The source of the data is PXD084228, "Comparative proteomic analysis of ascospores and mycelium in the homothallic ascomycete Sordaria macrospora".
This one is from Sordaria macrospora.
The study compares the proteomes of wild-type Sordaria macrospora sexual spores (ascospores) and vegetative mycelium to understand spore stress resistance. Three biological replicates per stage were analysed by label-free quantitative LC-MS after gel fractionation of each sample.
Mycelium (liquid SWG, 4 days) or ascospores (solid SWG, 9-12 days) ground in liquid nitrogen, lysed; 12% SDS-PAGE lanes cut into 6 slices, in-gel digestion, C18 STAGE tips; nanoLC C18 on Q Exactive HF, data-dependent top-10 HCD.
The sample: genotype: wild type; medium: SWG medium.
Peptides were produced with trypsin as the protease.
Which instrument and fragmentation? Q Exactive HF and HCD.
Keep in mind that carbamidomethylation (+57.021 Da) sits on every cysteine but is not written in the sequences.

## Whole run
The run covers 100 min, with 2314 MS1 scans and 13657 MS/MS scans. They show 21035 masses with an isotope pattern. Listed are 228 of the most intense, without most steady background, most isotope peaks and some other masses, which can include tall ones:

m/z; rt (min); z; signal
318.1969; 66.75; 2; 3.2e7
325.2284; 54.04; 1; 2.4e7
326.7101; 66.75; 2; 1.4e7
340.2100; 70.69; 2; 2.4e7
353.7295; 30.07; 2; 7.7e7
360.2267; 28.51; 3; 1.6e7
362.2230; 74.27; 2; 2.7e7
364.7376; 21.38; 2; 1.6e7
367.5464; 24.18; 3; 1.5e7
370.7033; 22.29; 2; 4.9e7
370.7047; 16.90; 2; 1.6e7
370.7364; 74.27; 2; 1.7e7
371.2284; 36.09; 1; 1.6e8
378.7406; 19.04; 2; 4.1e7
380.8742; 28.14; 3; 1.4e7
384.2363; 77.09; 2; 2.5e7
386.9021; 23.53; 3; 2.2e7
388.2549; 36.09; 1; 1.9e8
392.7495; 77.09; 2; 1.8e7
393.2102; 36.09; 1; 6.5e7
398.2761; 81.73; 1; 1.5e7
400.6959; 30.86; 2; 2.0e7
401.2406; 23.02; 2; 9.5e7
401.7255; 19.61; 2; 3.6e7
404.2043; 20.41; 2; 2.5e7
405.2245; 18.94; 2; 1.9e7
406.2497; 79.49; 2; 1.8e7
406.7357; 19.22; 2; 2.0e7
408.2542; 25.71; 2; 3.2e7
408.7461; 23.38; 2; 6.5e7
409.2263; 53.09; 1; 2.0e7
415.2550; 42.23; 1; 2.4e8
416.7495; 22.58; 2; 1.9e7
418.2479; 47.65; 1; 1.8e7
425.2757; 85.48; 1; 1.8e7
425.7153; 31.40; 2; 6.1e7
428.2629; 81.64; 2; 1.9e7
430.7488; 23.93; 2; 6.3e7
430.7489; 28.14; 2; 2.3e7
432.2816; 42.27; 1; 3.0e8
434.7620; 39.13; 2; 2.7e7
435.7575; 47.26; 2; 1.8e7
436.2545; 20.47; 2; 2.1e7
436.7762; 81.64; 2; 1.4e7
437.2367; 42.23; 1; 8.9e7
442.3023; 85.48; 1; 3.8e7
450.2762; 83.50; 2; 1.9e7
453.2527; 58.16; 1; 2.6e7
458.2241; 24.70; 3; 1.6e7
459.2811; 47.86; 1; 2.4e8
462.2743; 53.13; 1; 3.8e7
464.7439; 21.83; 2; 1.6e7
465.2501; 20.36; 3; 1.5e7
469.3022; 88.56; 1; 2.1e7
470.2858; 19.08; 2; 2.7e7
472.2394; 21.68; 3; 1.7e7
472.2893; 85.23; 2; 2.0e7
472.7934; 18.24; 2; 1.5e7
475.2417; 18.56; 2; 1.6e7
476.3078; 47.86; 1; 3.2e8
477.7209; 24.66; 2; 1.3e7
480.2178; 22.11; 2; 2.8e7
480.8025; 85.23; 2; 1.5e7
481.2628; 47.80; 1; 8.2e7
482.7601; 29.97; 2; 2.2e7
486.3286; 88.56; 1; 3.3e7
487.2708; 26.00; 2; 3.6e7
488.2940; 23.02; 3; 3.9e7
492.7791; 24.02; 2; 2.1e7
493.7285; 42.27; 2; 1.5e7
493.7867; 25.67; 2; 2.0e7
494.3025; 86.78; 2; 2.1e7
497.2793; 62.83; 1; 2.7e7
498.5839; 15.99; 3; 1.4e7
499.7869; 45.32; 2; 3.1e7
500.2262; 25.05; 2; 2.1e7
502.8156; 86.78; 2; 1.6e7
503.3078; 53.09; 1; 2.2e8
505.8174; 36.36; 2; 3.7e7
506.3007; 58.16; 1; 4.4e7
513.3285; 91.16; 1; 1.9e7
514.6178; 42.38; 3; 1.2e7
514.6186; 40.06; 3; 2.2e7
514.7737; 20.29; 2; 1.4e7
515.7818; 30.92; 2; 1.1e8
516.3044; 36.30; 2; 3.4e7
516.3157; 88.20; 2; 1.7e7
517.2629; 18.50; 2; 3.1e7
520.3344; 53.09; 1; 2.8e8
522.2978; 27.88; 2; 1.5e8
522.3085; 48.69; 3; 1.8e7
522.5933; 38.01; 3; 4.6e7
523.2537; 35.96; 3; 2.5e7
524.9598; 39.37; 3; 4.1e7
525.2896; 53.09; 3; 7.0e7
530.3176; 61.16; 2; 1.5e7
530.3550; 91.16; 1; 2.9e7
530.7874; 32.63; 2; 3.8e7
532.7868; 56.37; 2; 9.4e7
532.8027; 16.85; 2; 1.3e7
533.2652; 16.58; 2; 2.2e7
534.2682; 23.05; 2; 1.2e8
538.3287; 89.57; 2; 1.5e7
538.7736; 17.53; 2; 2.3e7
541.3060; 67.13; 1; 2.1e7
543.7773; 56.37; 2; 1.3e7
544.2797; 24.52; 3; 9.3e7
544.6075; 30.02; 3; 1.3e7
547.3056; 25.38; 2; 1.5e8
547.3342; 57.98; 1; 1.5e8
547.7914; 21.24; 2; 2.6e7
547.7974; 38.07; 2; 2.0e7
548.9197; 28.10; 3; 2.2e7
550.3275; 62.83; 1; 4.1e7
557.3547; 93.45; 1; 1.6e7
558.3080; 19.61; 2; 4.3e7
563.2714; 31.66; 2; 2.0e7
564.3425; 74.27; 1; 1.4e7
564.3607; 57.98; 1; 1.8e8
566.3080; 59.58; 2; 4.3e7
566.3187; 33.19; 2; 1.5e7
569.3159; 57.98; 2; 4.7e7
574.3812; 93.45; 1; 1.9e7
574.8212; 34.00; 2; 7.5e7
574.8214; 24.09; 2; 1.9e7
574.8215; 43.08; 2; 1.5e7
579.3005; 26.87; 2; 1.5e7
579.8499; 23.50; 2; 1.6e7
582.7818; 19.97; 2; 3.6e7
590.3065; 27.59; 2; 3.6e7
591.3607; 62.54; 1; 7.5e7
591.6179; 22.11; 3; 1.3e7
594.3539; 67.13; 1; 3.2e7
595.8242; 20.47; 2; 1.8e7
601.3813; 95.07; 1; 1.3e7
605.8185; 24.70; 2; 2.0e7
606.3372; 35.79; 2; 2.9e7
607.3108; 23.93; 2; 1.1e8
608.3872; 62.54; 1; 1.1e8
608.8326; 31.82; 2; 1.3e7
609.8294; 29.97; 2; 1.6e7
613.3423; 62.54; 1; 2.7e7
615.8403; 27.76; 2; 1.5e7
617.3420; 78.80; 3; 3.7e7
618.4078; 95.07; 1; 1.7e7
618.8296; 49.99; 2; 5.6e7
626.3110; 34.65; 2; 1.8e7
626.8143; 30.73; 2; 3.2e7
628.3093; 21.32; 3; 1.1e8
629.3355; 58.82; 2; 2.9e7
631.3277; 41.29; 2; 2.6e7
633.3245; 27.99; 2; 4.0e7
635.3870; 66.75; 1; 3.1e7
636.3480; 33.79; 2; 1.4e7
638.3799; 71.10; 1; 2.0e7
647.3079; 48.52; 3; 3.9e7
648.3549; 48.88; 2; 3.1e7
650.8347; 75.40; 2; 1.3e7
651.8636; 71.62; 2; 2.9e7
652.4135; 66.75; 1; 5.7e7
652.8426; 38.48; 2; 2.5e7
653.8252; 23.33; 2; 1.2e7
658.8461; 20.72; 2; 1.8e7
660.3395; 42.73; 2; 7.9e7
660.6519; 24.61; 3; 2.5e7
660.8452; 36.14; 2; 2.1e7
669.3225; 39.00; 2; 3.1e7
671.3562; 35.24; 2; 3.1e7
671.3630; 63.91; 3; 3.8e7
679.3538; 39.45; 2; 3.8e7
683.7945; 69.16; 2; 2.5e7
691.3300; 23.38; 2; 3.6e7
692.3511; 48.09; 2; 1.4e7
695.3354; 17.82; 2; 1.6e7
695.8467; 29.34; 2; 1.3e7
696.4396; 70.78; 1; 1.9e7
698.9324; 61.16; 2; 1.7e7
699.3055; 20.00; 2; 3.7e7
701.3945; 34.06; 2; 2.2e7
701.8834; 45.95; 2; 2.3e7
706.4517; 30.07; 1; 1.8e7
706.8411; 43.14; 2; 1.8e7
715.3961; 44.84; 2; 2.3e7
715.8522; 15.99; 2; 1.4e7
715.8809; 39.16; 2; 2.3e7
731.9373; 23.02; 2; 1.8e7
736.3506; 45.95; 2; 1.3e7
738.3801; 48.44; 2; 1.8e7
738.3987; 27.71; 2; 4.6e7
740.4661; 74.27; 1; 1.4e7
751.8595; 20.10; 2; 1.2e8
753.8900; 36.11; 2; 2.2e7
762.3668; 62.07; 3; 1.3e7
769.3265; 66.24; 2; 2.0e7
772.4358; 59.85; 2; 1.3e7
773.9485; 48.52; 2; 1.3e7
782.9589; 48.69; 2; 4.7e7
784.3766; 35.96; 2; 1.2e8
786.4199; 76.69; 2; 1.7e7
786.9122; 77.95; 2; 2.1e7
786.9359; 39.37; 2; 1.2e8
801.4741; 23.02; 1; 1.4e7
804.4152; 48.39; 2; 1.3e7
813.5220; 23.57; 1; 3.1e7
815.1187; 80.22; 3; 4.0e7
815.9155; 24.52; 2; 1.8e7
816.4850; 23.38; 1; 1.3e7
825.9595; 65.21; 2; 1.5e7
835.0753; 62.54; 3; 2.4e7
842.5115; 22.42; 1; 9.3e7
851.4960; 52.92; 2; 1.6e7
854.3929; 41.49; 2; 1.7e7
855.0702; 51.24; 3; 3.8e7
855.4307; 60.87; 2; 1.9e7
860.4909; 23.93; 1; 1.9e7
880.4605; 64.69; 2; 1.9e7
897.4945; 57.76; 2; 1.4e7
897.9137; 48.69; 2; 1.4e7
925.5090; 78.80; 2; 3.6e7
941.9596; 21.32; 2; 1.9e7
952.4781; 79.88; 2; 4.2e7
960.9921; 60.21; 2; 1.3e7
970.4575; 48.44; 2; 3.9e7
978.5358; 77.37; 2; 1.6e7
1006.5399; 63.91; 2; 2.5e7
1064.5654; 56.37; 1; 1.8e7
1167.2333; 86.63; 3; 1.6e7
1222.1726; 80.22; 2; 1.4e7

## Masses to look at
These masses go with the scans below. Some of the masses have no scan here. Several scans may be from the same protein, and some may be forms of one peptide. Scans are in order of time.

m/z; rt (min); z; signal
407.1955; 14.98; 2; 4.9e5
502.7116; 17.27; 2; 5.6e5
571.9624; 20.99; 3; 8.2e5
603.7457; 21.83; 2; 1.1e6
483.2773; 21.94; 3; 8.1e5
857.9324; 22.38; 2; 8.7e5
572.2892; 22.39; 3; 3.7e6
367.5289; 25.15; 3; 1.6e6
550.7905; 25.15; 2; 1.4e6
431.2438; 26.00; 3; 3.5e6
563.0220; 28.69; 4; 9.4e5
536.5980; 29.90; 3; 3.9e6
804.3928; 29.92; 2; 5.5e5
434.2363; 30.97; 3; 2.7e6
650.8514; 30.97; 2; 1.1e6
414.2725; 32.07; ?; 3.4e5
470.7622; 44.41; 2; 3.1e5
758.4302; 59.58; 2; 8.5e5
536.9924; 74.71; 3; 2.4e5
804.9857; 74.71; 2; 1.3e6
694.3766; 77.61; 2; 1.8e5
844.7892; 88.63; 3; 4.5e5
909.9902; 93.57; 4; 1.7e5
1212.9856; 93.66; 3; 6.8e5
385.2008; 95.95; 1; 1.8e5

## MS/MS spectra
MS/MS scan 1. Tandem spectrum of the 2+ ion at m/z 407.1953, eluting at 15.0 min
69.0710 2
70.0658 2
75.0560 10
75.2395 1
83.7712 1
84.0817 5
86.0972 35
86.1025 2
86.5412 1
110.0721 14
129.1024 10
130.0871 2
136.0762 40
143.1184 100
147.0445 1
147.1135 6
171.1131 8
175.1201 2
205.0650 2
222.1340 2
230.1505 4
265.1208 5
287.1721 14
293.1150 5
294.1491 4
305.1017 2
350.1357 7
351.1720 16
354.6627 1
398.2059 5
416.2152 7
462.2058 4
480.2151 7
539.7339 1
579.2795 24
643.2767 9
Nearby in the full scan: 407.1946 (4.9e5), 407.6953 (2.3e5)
Peaks accounted for: 143.1184: a(2), 136.0762: imm(Y), 86.0972: imm(L/I), 579.2795: y(5)-64, 351.1720: y(3), 287.1721: y(3)-64, 129.1024: y(1)-18, 643.2767: y(5), 171.1131: b(2), 350.1357: internal-YEG, 416.2152: y(4)-64, 480.2151: y(4), 147.1135: y(1), 84.0817: imm(K-17), 293.1150: internal-YE, 265.1208: internal-YE-28, 230.1505: y(2)-64, 294.1491: y(2), 462.2058: y(4)-18, 130.0871: y(1)-17, 205.0650: internal-GM[Oxidation]
Possible peptides:
  GIYEGM[Oxidation]K [99%]
Protein: Glutamate pyruvate transaminase (SMACR_06144, A0A8S8ZJI5)

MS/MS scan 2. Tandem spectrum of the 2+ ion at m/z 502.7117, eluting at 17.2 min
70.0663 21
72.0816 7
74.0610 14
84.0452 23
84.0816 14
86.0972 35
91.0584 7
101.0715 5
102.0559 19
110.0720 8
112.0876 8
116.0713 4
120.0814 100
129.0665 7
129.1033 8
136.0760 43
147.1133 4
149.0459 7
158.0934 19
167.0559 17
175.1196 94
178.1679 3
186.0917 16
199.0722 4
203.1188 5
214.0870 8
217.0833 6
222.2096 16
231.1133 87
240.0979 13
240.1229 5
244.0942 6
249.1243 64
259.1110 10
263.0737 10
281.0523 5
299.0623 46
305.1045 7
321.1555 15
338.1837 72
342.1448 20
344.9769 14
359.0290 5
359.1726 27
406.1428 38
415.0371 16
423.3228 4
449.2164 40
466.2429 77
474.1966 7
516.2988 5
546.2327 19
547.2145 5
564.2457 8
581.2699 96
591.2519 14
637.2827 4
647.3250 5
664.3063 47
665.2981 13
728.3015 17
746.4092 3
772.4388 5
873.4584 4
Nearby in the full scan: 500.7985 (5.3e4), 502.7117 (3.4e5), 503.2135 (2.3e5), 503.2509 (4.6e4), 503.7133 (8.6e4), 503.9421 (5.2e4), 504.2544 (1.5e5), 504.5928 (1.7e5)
Peaks accounted for: 120.0814: imm(F), 581.2699: y(4), 175.1196: y(1), 466.2429: y(3), 338.1837: y(2), 249.1243: a(2), 664.3063: y(5)-64, 136.0760: imm(Y), 449.2164: y(3)-17, 406.1428: b(3)-18, 84.0452: imm(E-18), 102.0559: a(1), 158.0934: y(1)-17, 728.3015: y(5), 321.1555: y(2)-17, 259.1110: b(2)-18, 112.0876: imm(R-17), 564.2457: y(4)-17, 244.0942: internal-DQ, 101.0715: imm(Q)
Possible peptides:
  EFM[Oxidation]DQYR [99%]
Protein: Glutamate pyruvate transaminase (SMACR_06144, A0A8S8ZJI5)

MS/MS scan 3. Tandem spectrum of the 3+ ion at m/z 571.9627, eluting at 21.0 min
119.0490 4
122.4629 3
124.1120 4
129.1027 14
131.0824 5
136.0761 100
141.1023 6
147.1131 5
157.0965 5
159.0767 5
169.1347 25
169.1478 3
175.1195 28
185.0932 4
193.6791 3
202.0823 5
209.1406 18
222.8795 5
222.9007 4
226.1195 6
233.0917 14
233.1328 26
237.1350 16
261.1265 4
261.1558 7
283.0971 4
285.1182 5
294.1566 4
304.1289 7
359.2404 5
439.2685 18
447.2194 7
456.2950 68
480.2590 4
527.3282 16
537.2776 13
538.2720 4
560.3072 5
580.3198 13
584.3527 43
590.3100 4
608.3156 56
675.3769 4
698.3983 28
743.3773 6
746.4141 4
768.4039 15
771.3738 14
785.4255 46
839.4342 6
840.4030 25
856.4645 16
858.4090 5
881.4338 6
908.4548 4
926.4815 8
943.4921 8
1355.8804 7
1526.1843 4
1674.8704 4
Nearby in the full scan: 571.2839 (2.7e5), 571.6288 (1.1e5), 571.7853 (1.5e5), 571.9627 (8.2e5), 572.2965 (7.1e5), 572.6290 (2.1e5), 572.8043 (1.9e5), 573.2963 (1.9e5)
Peaks accounted for: 136.0761: imm(Y), 456.2950: y(4), 608.3156: b(7), 785.4255: y(8), 584.3527: y(6), 175.1195: y(1), 698.3983: y(7), 840.4030: b(9)-18, 209.1406: a(2), 439.2685: y(4)-17, 856.4645: y(9), 237.1350: b(2), 527.3282: y(5), 768.4039: y(8)-17, 771.3738: b(8), 129.1027: internal-VG-28, 537.2776: b(6), 580.3198: a(7), 943.4921: y(10), 926.4815: y(10)-17, 839.4342: y(9)-17, 226.1195: internal-GAP, 359.2404: y(3), 159.0767: internal-SA, 202.0823: internal-SN, 858.4090: b(9), 131.0824: internal-SA-28, 157.0965: internal-VG, 590.3100: b(7)-18, 480.2590: b(5), 294.1566: b(3)
Possible peptides:
  HVGSVGAYSASNGAPAIR [99%]
Protein: Glutamate pyruvate transaminase (SMACR_06144, A0A8S8ZJI5)

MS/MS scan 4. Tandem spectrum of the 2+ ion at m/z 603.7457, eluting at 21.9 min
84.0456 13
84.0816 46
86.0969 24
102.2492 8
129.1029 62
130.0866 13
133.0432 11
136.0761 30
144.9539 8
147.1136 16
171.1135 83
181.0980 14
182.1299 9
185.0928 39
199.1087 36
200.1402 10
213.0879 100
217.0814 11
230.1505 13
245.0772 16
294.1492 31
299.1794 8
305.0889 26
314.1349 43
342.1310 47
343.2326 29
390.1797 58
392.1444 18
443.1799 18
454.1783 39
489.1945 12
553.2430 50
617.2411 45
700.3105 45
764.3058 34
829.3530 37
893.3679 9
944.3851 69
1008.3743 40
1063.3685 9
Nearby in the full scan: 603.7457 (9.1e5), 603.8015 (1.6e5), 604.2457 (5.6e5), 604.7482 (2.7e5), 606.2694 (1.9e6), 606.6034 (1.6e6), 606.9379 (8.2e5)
Peaks accounted for: 171.1135: a(2), 944.3851: y(7)-64, 129.1029: y(1)-18, 390.1797: y(3)-64, 553.2430: y(4)-64, 342.1310: internal-PDE, 84.0816: imm(K-17), 617.2411: y(4), 700.3105: y(5)-64, 314.1349: b(3), 1008.3743: y(7), 454.1783: y(3), 829.3530: y(6)-64, 199.1087: b(2), 764.3058: y(5), 294.1492: y(2), 136.0761: imm(Y), 443.1799: b(4), 392.1444: internal-DEF, 147.1136: y(1), 181.0980: b(2)-18, 230.1505: y(2)-64, 130.0866: y(1)-17, 84.0456: imm(E-18), 133.0432: imm(C(cam)), 893.3679: y(6)
Possible peptides:
  TPDEFYCM[Oxidation]K [99%]
Protein: Glutamate pyruvate transaminase (SMACR_06144, A0A8S8ZJI5)

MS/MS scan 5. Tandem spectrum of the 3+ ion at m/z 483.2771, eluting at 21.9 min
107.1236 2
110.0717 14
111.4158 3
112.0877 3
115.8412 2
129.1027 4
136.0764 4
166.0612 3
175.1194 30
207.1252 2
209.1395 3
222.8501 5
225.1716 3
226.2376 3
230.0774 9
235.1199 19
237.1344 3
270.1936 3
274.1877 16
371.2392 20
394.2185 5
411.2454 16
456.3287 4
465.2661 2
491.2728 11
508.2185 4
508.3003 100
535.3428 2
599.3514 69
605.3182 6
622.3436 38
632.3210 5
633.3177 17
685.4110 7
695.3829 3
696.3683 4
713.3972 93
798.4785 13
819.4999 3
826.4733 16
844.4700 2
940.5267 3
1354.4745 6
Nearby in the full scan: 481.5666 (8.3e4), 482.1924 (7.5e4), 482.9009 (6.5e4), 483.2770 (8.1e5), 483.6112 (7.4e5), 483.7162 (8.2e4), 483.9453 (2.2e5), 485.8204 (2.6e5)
Peaks accounted for: 508.3003: y(4), 713.3972: b(6), 599.3514: b(5), 622.3436: y(5), 175.1194: y(1), 371.2392: b(3), 235.1199: internal-PH, 411.2454: y(3), 826.4733: b(7), 274.1877: y(2), 110.0717: imm(H), 491.2728: y(4)-17, 230.0774: internal-DN, 605.3182: y(5)-17, 394.2185: y(3)-17, 696.3683: b(6)-17, 940.5267: b(8), 209.1395: internal-HV-28, 270.1936: b(2), 237.1344: internal-HV, 112.0877: imm(R-17), 695.3829: b(6)-18, 207.1252: internal-PH-28
Possible peptides:
  RLTIDNINPHVR [99%]
Protein: Glutamate pyruvate transaminase (SMACR_06144, A0A8S8ZJI5)

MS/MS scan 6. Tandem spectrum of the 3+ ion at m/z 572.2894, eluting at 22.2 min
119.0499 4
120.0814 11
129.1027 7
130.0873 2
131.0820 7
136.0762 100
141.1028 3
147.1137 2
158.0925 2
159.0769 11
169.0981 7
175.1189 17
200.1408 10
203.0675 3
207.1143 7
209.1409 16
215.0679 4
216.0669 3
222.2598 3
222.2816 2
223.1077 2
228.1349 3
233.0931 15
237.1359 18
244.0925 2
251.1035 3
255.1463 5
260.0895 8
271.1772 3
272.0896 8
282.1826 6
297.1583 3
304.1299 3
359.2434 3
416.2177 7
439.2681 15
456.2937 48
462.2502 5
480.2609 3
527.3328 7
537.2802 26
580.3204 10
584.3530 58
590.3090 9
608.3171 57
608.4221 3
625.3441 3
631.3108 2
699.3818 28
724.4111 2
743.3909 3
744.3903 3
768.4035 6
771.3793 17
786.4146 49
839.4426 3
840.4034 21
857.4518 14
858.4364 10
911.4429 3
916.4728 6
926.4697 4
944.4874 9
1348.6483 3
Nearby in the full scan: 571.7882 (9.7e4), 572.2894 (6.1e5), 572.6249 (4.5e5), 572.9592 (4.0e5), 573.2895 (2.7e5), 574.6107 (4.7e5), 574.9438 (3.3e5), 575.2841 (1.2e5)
Relative to scan 3, the neutral mass is about 0.98 Da heavier. The peaks in common include scan 3's b(6), b(7), b(8), y(1), y(3), y(4), y(5) and y(6). Shifted by that mass: scan 3's y(7) to 699.3818, y(8) to 786.4146, y(9) to 857.4518, y(10) to 944.4874.
Peaks accounted for: 136.0762: imm(Y), 584.3530: y(6), 608.3171: b(7), 786.4146: y(8), 456.2937: y(4), 699.3818: y(7), 537.2802: b(6), 840.4034: b(9)-18, 237.1359: b(2), 771.3793: b(8), 175.1189: y(1), 209.1409: a(2), 439.2681: y(4)-17, 233.0931: internal-YS-18, 857.4518: y(9), 159.0769: internal-SA, 580.3204: a(7), 944.4874: y(10), 590.3090: b(7)-18, 260.0895: internal-SN[Deamidated]G, 169.0981: internal-AP, 527.3328: y(5), 131.0820: internal-SA-28, 768.4035: y(8)-18, 282.1826: internal-PAI, 462.2502: b(5)-18, 926.4697: y(10)-18, 141.1028: internal-AP-28, 203.0675: internal-SN[Deamidated], 271.1772: y(2)-17, 359.2434: y(3), 297.1583: internal-GAPA, 911.4429: b(10)-18, 251.1035: internal-YS, 480.2609: b(5), 839.4426: y(9)-18, 228.1349: internal-VGA, 743.3909: a(8), 158.0925: y(1)-17, 244.0925: internal-N[Deamidated]GA, 223.1077: internal-YS-28
Possible peptides:
  HVGSVGAYSASN[Deamidated]GAPAIR [99%]
Protein: Glutamate pyruvate transaminase (SMACR_06144, A0A8S8ZJI5)

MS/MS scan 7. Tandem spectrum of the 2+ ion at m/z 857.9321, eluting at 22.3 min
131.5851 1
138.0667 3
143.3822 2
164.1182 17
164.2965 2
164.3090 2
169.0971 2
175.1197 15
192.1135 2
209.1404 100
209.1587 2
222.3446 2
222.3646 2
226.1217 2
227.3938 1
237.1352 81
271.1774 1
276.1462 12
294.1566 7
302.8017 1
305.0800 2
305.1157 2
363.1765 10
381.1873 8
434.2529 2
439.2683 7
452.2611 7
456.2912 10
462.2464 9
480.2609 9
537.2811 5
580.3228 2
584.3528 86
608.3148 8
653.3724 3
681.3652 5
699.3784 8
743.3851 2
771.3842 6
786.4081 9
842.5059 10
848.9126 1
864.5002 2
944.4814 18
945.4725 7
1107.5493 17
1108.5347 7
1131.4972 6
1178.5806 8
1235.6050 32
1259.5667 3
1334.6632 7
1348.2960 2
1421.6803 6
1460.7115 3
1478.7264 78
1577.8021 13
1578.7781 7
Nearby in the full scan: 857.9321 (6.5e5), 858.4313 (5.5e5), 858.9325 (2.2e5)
The same neutral mass as scan 6, at another charge and at about the same time. The peaks in common include scan 6's b(7), b(8), y(1), y(4), y(6), y(7), y(8) and y(10).
Peaks accounted for: 209.1404: a(2), 584.3528: y(6), 237.1352: b(2), 1478.7264: y(16), 1235.6050: y(13), 944.4814: y(10), 1107.5493: y(11), 175.1197: y(1), 1577.8021: y(17), 276.1462: b(3)-18, 456.2912: y(4), 363.1765: b(4)-18, 462.2464: b(5)-18, 480.2609: b(5), 786.4081: y(8), 381.1873: b(4), 699.3784: y(7), 608.3148: b(7), 1178.5806: y(12), 1334.6632: y(14), 439.2683: y(4)-17, 452.2611: a(5), 294.1566: b(3), 771.3842: b(8), 1131.4972: b(12), 1421.6803: y(15), 537.2811: b(6), 1259.5667: b(14), 1460.7115: y(16)-18, 743.3851: a(8), 169.0971: internal-AP, 580.3228: a(7), 848.9126: p-18^2, 271.1774: y(2)-17
Possible peptides:
  HVGSVGAYSASN[Deamidated]GAPAIR [99%]
Protein: Glutamate pyruvate transaminase (SMACR_06144, A0A8S8ZJI5)

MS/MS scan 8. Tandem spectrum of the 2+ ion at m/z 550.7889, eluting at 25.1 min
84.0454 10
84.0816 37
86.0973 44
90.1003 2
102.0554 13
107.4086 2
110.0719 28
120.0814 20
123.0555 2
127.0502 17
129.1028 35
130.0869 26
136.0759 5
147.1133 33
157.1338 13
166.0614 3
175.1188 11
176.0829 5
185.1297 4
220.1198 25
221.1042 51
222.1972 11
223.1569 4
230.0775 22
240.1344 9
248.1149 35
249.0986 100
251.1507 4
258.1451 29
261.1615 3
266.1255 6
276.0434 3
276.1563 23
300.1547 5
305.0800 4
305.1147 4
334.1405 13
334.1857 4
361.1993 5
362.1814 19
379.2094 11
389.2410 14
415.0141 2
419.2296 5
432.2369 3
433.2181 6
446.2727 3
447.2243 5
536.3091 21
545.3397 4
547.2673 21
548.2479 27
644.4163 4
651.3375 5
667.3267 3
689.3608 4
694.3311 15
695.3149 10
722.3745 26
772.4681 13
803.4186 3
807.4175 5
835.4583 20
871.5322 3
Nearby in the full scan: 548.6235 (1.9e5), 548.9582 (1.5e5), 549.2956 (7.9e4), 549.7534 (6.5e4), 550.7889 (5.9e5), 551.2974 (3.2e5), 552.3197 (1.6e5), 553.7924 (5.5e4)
Peaks accounted for: 249.0986: b(2)-17, 86.0973: imm(L/I), 84.0816: imm(K-17), 248.1149: b(2)-18, 129.1028: y(1)-18, 147.1133: y(1), 258.1451: y(2)-18, 110.0719: imm(H), 548.2479: b(5)-17, 722.3745: y(6), 130.0869: y(1)-17, 276.1563: y(2), 536.3091: y(4), 547.2673: b(5)-18, 120.0814: imm(F), 835.4583: y(7), 362.1814: b(3)-17, 694.3311: b(6)-18, 389.2410: y(3), 157.1338: internal-IA-28, 334.1405: internal-ADF, 102.0554: imm(E), 379.2094: b(3), 695.3149: b(6)-17, 84.0454: imm(E-18), 266.1255: b(2), 433.2181: b(4)-17, 447.2243: internal-IADF, 300.1547: internal-IAD, 361.1993: b(3)-18, 651.3375: y(5), 807.4175: b(7)-18, 251.1507: internal-HI, 185.1297: internal-IA, 223.1569: internal-HI-28, 432.2369: b(4)-18, 261.1615: internal-FL
Possible peptides:
  QHIADFLEK [99%]
Protein: Glutamate pyruvate transaminase (SMACR_06144, A0A8S8ZJI5)

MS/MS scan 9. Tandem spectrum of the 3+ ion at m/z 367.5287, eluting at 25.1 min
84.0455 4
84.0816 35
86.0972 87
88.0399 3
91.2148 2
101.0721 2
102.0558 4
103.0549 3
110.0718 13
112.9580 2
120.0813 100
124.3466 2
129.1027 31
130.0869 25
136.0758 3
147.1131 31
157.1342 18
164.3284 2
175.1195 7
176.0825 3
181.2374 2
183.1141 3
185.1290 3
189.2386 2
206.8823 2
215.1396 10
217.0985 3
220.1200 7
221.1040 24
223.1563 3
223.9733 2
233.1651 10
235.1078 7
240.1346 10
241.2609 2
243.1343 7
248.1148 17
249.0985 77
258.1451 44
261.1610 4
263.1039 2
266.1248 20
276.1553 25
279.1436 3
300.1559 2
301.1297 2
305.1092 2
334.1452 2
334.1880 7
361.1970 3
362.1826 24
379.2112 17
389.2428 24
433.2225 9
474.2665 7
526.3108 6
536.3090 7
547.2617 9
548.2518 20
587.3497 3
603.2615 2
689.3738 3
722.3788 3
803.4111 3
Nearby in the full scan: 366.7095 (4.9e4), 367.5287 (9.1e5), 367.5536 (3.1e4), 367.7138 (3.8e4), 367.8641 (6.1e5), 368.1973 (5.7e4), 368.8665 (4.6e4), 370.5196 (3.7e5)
Same neutral mass as scan 8, at another charge and at about the same time. The peaks in common include scan 8's b(2), b(3), y(1), y(2), y(3), y(4) and y(6).
Peaks accounted for: 120.0813: imm(F), 86.0972: imm(L/I), 249.0985: b(2)-17, 258.1451: y(2)-18, 84.0816: imm(K-17), 147.1131: y(1), 129.1027: y(1)-18, 130.0869: y(1)-17, 276.1553: y(2), 362.1826: b(3)-17, 389.2428: y(3), 266.1248: b(2), 548.2518: b(5)-17, 157.1342: internal-IA-28, 379.2112: b(3), 248.1148: b(2)-18, 110.0718: imm(H), 233.1651: internal-FL-28, 215.1396: internal-LE-28, 433.2225: b(4)-17, 547.2617: b(5)-18, 235.1078: internal-DF-28, 243.1343: internal-LE, 536.3090: y(4), 84.0455: imm(E-18), 102.0558: imm(E), 261.1610: internal-FL, 88.0399: imm(D), 185.1290: internal-IA, 722.3788: y(6), 361.1970: b(3)-18, 300.1559: internal-IAD, 101.0721: a(1), 263.1039: internal-DF
Possible peptides:
  QHIADFLEK [99%]
Protein: Glutamate pyruvate transaminase (SMACR_06144, A0A8S8ZJI5)

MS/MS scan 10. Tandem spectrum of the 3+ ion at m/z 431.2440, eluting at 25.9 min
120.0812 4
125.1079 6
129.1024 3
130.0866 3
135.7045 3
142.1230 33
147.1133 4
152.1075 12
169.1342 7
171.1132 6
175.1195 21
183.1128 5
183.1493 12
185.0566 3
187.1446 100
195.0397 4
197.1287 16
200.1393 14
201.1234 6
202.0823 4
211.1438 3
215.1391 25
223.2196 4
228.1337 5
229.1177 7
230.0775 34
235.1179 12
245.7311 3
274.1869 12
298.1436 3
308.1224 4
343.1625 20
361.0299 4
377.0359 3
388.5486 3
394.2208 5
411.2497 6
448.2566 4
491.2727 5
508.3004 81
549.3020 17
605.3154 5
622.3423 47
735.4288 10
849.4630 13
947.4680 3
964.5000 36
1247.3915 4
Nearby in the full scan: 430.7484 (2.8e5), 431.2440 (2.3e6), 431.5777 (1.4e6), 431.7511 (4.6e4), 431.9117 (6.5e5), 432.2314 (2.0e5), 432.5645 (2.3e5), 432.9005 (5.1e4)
Relative to scan 5, the neutral mass is about 156.10 Da lighter. The peaks in common include that scan's y(1), y(2), y(3), y(4) and y(5). Moved by the same mass: scan 5's b(3) to 215.1391 (b(2) here).
Peaks accounted for: 187.1446: a(2), 508.3004: y(4), 622.3423: y(5), 964.5000: y(8), 230.0775: internal-DN, 215.1391: b(2), 175.1195: y(1), 343.1625: internal-IDN, 197.1287: b(2)-18, 200.1393: internal-NI-28, 849.4630: y(7), 274.1869: y(2), 235.1179: internal-PH, 735.4288: y(6), 229.1177: internal-ID, 411.2497: y(3), 201.1234: internal-ID-28, 605.3154: y(5)-17, 228.1337: internal-NI, 491.2727: y(4)-17, 394.2208: y(3)-17, 202.0823: internal-DN-28, 947.4680: y(8)-17
Possible peptides:
  LTIDNINPHVR [99%]
Protein: Glutamate pyruvate transaminase (SMACR_06144, A0A8S8ZJI5)

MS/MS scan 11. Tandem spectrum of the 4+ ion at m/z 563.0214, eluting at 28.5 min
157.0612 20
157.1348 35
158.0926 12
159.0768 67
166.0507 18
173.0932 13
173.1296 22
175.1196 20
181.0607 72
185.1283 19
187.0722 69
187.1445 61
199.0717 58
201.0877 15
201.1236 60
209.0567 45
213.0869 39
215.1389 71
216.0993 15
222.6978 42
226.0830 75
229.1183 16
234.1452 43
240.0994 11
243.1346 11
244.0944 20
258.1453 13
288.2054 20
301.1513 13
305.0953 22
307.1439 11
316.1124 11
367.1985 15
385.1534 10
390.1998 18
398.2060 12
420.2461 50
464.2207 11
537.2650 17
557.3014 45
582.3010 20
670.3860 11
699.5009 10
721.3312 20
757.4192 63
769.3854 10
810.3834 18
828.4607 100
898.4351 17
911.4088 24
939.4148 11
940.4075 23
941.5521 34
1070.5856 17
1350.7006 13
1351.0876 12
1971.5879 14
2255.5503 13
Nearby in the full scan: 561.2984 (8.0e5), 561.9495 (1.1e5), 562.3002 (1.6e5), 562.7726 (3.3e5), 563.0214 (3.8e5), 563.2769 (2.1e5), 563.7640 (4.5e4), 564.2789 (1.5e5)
Peaks accounted for: 828.4607: y(8), 226.0830: b(2)-18, 757.4192: y(7), 420.2461: y(4), 557.3014: y(5), 234.1452: y(2), 941.5521: y(9), 244.0944: b(2), 1070.5856: y(10), 216.0993: a(2), 301.1513: internal-DGK, 398.2060: internal-PDGK, 670.3860: y(6)
Possible peptides:
  ENPDGKYDCVELASLHSVSK with an M+1 precursor [90%]
Protein: Glutamate pyruvate transaminase (SMACR_06144, A0A8S8ZJI5)

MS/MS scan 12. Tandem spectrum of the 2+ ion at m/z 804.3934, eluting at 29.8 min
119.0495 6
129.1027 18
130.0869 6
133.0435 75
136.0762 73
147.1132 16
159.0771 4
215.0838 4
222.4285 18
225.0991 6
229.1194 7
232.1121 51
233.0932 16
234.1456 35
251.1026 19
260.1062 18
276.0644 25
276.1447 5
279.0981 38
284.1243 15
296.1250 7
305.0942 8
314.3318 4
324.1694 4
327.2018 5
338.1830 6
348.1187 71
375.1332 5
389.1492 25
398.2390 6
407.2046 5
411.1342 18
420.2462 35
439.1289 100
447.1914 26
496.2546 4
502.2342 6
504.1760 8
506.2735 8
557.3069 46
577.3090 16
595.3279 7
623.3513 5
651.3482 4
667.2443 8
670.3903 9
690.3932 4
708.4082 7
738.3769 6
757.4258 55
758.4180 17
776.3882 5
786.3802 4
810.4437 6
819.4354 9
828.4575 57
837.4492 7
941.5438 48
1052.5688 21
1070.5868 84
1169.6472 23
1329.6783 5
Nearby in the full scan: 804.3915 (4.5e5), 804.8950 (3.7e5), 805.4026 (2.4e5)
Peaks accounted for: 439.1289: b(3), 1070.5868: y(10), 133.0435: imm(C(cam)), 136.0762: imm(Y), 828.4575: y(8), 757.4258: y(7), 232.1121: internal-CV-28, 941.5438: y(9), 557.3069: y(5), 279.0981: b(2), 420.2462: y(4), 234.1456: y(2), 389.1492: internal-CVE, 276.0644: internal-DC, 1169.6472: y(11), 1052.5688: y(10)-18, 251.1026: a(2), 260.1062: internal-CV, 411.1342: a(3), 129.1027: y(1)-18, 147.1132: y(1), 670.3903: y(6), 504.1760: internal-DCVE, 667.2443: b(5), 229.1194: internal-VE, 338.1830: internal-SLH, 502.2342: internal-CVEL, 225.0991: internal-HS, 130.0869: y(1)-17, 810.4437: y(8)-18, 1329.6783: y(12), 375.1332: internal-DCV, 324.1694: internal-HSV, 159.0771: internal-AS
Possible peptides:
  YDCVELASLHSVSK [99%]
Protein: Glutamate pyruvate transaminase (SMACR_06144, A0A8S8ZJI5)

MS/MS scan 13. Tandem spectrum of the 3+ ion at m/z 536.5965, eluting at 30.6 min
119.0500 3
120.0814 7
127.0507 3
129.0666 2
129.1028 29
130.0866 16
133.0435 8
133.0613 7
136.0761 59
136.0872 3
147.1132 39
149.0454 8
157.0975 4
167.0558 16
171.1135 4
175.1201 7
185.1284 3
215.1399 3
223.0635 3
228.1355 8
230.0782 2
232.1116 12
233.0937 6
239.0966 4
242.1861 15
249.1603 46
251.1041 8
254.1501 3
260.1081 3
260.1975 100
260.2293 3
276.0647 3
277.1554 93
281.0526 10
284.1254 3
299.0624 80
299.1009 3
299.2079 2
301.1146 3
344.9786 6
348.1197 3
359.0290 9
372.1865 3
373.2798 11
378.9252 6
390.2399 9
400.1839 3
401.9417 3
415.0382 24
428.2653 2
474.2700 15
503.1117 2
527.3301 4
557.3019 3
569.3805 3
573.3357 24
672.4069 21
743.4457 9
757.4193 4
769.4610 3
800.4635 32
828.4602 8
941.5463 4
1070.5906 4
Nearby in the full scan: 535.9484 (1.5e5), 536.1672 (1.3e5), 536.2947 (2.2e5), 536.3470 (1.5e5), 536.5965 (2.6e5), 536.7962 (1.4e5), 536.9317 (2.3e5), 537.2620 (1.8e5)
Same neutral mass as scan 12, in a different charge state. Recurring here: scan 12's y(1), y(5), y(7), y(8), y(9) and y(10).
Peaks accounted for: 136.0761: imm(Y), 147.1132: y(1), 129.1028: y(1)-18, 130.0866: y(1)-17, 828.4602: y(8), 251.1041: a(2), 133.0435: imm(C(cam)), 1070.5906: y(10), 757.4193: y(7), 941.5463: y(9), 557.3019: y(5)
Possible peptides:
  YDCVELASLHSVSK [90%]
Protein: Glutamate pyruvate transaminase (SMACR_06144, A0A8S8ZJI5)

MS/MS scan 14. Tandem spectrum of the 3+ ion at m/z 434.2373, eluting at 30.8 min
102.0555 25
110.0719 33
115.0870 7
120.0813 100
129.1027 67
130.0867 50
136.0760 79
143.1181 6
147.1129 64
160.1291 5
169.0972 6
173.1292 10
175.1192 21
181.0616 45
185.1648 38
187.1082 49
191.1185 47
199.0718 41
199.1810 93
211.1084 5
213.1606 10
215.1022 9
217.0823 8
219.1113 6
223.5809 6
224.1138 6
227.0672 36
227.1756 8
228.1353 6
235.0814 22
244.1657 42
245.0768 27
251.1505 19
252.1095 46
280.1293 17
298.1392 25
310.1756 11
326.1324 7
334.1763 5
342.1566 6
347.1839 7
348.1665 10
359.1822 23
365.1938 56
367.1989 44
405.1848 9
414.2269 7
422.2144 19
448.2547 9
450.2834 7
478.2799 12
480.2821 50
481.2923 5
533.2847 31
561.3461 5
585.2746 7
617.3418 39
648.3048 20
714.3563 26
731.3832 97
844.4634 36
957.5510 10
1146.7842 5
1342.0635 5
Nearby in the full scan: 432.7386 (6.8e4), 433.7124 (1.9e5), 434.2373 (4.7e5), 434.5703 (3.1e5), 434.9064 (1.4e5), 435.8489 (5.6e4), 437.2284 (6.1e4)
Peaks accounted for: 731.3832: y(6), 136.0760: imm(Y), 129.1027: y(1)-18, 147.1129: y(1), 365.1938: internal-INH, 130.0867: y(1)-17, 480.2821: y(4), 367.1989: y(3), 617.3418: y(5), 227.0672: b(2)-18, 844.4634: y(7), 110.0719: imm(H), 245.0768: b(2), 714.3563: y(6)-17, 102.0555: a(1), 422.2144: internal-NHLG, 478.2799: internal-LINH, 310.1756: y(2), 957.5510: y(8), 217.0823: a(2), 326.1324: b(3)-18, 414.2269: y(7)-17^2, 334.1763: internal-LGY
Possible peptides:
  EDVLINHLGYK [99%]
Protein: Glutamate pyruvate transaminase (SMACR_06144, A0A8S8ZJI5)

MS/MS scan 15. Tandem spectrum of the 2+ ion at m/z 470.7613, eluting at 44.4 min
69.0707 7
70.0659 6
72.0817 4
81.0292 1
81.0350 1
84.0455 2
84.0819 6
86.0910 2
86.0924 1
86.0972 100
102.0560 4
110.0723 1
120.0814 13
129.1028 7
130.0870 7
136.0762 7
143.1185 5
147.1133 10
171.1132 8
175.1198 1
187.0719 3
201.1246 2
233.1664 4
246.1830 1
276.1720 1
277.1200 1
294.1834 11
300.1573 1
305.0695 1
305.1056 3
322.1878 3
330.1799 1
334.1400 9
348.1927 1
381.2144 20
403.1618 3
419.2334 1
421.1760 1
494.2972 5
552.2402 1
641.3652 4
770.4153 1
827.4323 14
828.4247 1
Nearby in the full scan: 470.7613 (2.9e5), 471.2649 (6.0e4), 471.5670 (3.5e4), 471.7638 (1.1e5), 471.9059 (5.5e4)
Peaks accounted for: 86.0972: imm(L/I), 381.2144: y(3), 827.4323: y(7), 120.0814: imm(F), 294.1834: y(2), 147.1133: y(1), 334.1400: internal-GEF, 171.1132: b(2), 129.1028: y(1)-18, 130.0870: y(1)-17, 84.0819: imm(K-17), 143.1185: a(2), 494.2972: y(4), 641.3652: y(5), 102.0560: imm(E), 187.0719: internal-GE, 201.1246: internal-IS, 84.0455: imm(E-18), 300.1573: b(3), 770.4153: y(6), 330.1799: internal-FIS-18, 277.1200: internal-EF, 276.1720: y(2)-18, 348.1927: internal-FIS
Possible peptides:
  IGEFISFK [99%]
Protein: Glutamate pyruvate transaminase (SMACR_06144, A0A8S8ZJI5)

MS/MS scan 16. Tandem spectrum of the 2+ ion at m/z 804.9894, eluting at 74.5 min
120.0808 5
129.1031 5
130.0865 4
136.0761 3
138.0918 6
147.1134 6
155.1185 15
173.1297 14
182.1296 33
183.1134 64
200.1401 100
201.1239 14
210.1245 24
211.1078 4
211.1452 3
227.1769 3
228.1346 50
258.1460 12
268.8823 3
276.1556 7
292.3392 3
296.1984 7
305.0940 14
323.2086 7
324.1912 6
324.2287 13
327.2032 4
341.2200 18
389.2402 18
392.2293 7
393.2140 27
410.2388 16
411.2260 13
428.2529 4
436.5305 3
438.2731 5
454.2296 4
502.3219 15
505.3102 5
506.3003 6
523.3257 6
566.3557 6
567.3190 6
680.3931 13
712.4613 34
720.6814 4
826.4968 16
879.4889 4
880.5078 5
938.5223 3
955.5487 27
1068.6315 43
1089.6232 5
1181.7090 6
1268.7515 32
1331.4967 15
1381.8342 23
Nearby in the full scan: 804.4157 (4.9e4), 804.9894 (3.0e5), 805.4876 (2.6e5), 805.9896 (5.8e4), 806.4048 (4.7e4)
Peaks accounted for: 200.1401: a(2), 183.1134: internal-LS-18, 228.1346: b(2), 1068.6315: y(9), 712.4613: y(6), 1268.7515: y(11), 955.5487: y(8), 210.1245: b(2)-18, 1381.8342: y(12), 389.2402: y(3), 341.2200: b(3), 826.4968: y(7), 410.2388: b(4)-18, 502.3219: y(4), 173.1297: internal-LS-28, 201.1239: internal-LS, 411.2260: b(4)-17, 324.2287: internal-PLL, 258.1460: y(2)-18, 276.1556: y(2), 323.2086: b(3)-18, 1181.7090: y(10), 324.1912: b(3)-17, 523.3257: b(5)-18, 147.1134: y(1), 566.3557: internal-PLLLE, 1089.6232: b(10)-18, 129.1031: y(1)-18, 438.2731: internal-NPLL, 211.1078: b(2)-17, 879.4889: b(8)-18, 454.2296: internal-LENP, 130.0865: y(1)-17, 428.2529: b(4), 211.1452: internal-PL, 227.1769: internal-IL, 938.5223: y(8)-17
Possible peptides:
  QVLSILENPLLLEK [99%]
Protein: Glutamate pyruvate transaminase (SMACR_06144, A0A8S8ZJI5)

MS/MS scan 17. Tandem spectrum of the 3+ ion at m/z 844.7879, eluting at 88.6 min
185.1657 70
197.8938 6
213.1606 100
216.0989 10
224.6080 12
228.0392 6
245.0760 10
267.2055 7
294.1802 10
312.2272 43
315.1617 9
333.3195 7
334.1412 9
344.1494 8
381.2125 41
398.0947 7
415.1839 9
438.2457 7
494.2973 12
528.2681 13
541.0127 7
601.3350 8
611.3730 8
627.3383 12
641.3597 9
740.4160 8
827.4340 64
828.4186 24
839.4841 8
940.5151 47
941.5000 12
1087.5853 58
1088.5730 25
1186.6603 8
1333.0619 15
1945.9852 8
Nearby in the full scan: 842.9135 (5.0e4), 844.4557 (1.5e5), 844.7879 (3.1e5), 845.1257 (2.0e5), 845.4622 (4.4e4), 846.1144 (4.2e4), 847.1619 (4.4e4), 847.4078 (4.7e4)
Peaks accounted for: 213.1606: b(2), 185.1657: a(2), 827.4340: y(7), 1087.5853: y(9), 940.5151: y(8), 312.2272: b(3), 381.2125: y(3), 494.2973: y(4), 245.0760: internal-DE, 294.1802: y(2), 216.0989: internal-TN, 334.1412: internal-GEF, 641.3597: y(5), 415.1839: internal-ADEV, 740.4160: b(7), 839.4841: b(8), 1186.6603: y(10), 611.3730: b(6)
Possible peptides:
  LVVLADEVYQTNVFIGEFISFK with an M+1 precursor [85%]
  LVVLADEVYQTN[Deamidated]VFIGEFISFK [10%]
The extra dalton could be deamidation or an isotope peak.
Protein: Glutamate pyruvate transaminase (SMACR_06144, A0A8S8ZJI5)

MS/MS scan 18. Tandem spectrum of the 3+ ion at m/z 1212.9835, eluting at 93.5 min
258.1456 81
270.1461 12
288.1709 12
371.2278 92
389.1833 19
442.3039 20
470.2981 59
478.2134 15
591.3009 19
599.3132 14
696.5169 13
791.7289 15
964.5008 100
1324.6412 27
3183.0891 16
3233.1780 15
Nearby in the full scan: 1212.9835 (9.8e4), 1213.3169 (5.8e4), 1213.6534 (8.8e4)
Peaks accounted for: 964.5008: y(8), 371.2278: b(4), 258.1456: b(3), 470.2981: b(5), 1324.6412: y(11), 442.3039: a(5), 591.3009: y(5), 389.1833: internal-PQY, 478.2134: y(4)
Possible peptides:
  SGILVPIPQYPLYTASLSILNATCVPYLLDESK with an M+1 precursor [45%]
  SGILVPIPQYPLYTASLSILN[Deamidated]ATCVPYLLDESK [10%]
The extra dalton could be deamidation or an isotope peak.
Protein: Glutamate pyruvate transaminase (SMACR_06144, A0A8S8ZJI5), if the peptide is right

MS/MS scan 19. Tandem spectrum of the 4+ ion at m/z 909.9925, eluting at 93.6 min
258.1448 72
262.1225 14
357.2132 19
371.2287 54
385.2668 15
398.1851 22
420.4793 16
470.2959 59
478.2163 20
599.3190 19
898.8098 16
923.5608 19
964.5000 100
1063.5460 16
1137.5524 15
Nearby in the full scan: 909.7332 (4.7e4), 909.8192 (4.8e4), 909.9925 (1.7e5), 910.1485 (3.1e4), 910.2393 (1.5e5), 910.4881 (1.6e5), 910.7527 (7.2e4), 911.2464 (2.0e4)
Peaks accounted for: 964.5000: y(8), 258.1448: b(3), 470.2959: b(5), 371.2287: b(4), 478.2163: y(4), 599.3190: internal-PIPQY
Possible peptides:
  SGILVPIPQYPLYTASLSILNATCVPYLLDESK with an M+1 precursor [55%]
Protein: Glutamate pyruvate transaminase (SMACR_06144, A0A8S8ZJI5), if the peptide is right

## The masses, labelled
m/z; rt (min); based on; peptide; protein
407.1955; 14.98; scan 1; GIYEGM[Oxidation]K; Glutamate pyruvate transaminase (A0A8S8ZJI5)
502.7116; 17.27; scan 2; EFM[Oxidation]DQYR; Glutamate pyruvate transaminase (A0A8S8ZJI5)
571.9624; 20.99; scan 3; HVGSVGAYSASNGAPAIR; Glutamate pyruvate transaminase (A0A8S8ZJI5)
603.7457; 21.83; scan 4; TPDEFYCM[Oxidation]K; Glutamate pyruvate transaminase (A0A8S8ZJI5)
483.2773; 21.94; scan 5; RLTIDNINPHVR; Glutamate pyruvate transaminase (A0A8S8ZJI5)
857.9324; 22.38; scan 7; HVGSVGAYSASN[Deamidated]GAPAIR; Glutamate pyruvate transaminase (A0A8S8ZJI5)
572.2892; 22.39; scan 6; HVGSVGAYSASN[Deamidated]GAPAIR; Glutamate pyruvate transaminase (A0A8S8ZJI5)
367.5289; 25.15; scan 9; QHIADFLEK; Glutamate pyruvate transaminase (A0A8S8ZJI5)
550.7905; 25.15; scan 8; QHIADFLEK; Glutamate pyruvate transaminase (A0A8S8ZJI5)
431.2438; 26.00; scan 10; LTIDNINPHVR; Glutamate pyruvate transaminase (A0A8S8ZJI5)
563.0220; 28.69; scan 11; ENPDGKYDCVELASLHSVSK with an M+1 precursor; Glutamate pyruvate transaminase (A0A8S8ZJI5)
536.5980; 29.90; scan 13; YDCVELASLHSVSK; Glutamate pyruvate transaminase (A0A8S8ZJI5)
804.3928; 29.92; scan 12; YDCVELASLHSVSK; Glutamate pyruvate transaminase (A0A8S8ZJI5)
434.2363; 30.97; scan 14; EDVLINHLGYK; Glutamate pyruvate transaminase (A0A8S8ZJI5)
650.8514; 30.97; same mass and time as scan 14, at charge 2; EDVLINHLGYK; Glutamate pyruvate transaminase (A0A8S8ZJI5)
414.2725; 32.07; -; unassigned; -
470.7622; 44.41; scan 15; IGEFISFK; Glutamate pyruvate transaminase (A0A8S8ZJI5)
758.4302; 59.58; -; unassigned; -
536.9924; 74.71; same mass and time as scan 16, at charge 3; QVLSILENPLLLEK; Glutamate pyruvate transaminase (A0A8S8ZJI5)
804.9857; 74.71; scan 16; QVLSILENPLLLEK; Glutamate pyruvate transaminase (A0A8S8ZJI5)
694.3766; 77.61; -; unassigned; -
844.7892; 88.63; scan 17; LVVLADEVYQTNVFIGEFISFK with an M+1 precursor; Glutamate pyruvate transaminase (A0A8S8ZJI5)
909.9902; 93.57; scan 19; SGILVPIPQYPLYTASLSILNATCVPYLLDESK with an M+1 precursor (uncertain); Glutamate pyruvate transaminase (A0A8S8ZJI5), if the peptide is right
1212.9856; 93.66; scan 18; SGILVPIPQYPLYTASLSILNATCVPYLLDESK with an M+1 precursor (only a guess); Glutamate pyruvate transaminase (A0A8S8ZJI5), if the peptide is right
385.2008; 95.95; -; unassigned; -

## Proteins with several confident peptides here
- Scans 1, 2, 3, 4, 5, 6, 7, 8, 9, 10, 11, 12, 13, 14, 15, 16 and 17: 13 peptides of Glutamate pyruvate transaminase (SMACR_06144, A0A8S8ZJI5). These scans cover residues 8-19, 73-97, 110-136, 258-279, 288-307, 374-380, 427-435 and 480-486 of its 486 residues. Scans 18 and 19 may belong here too.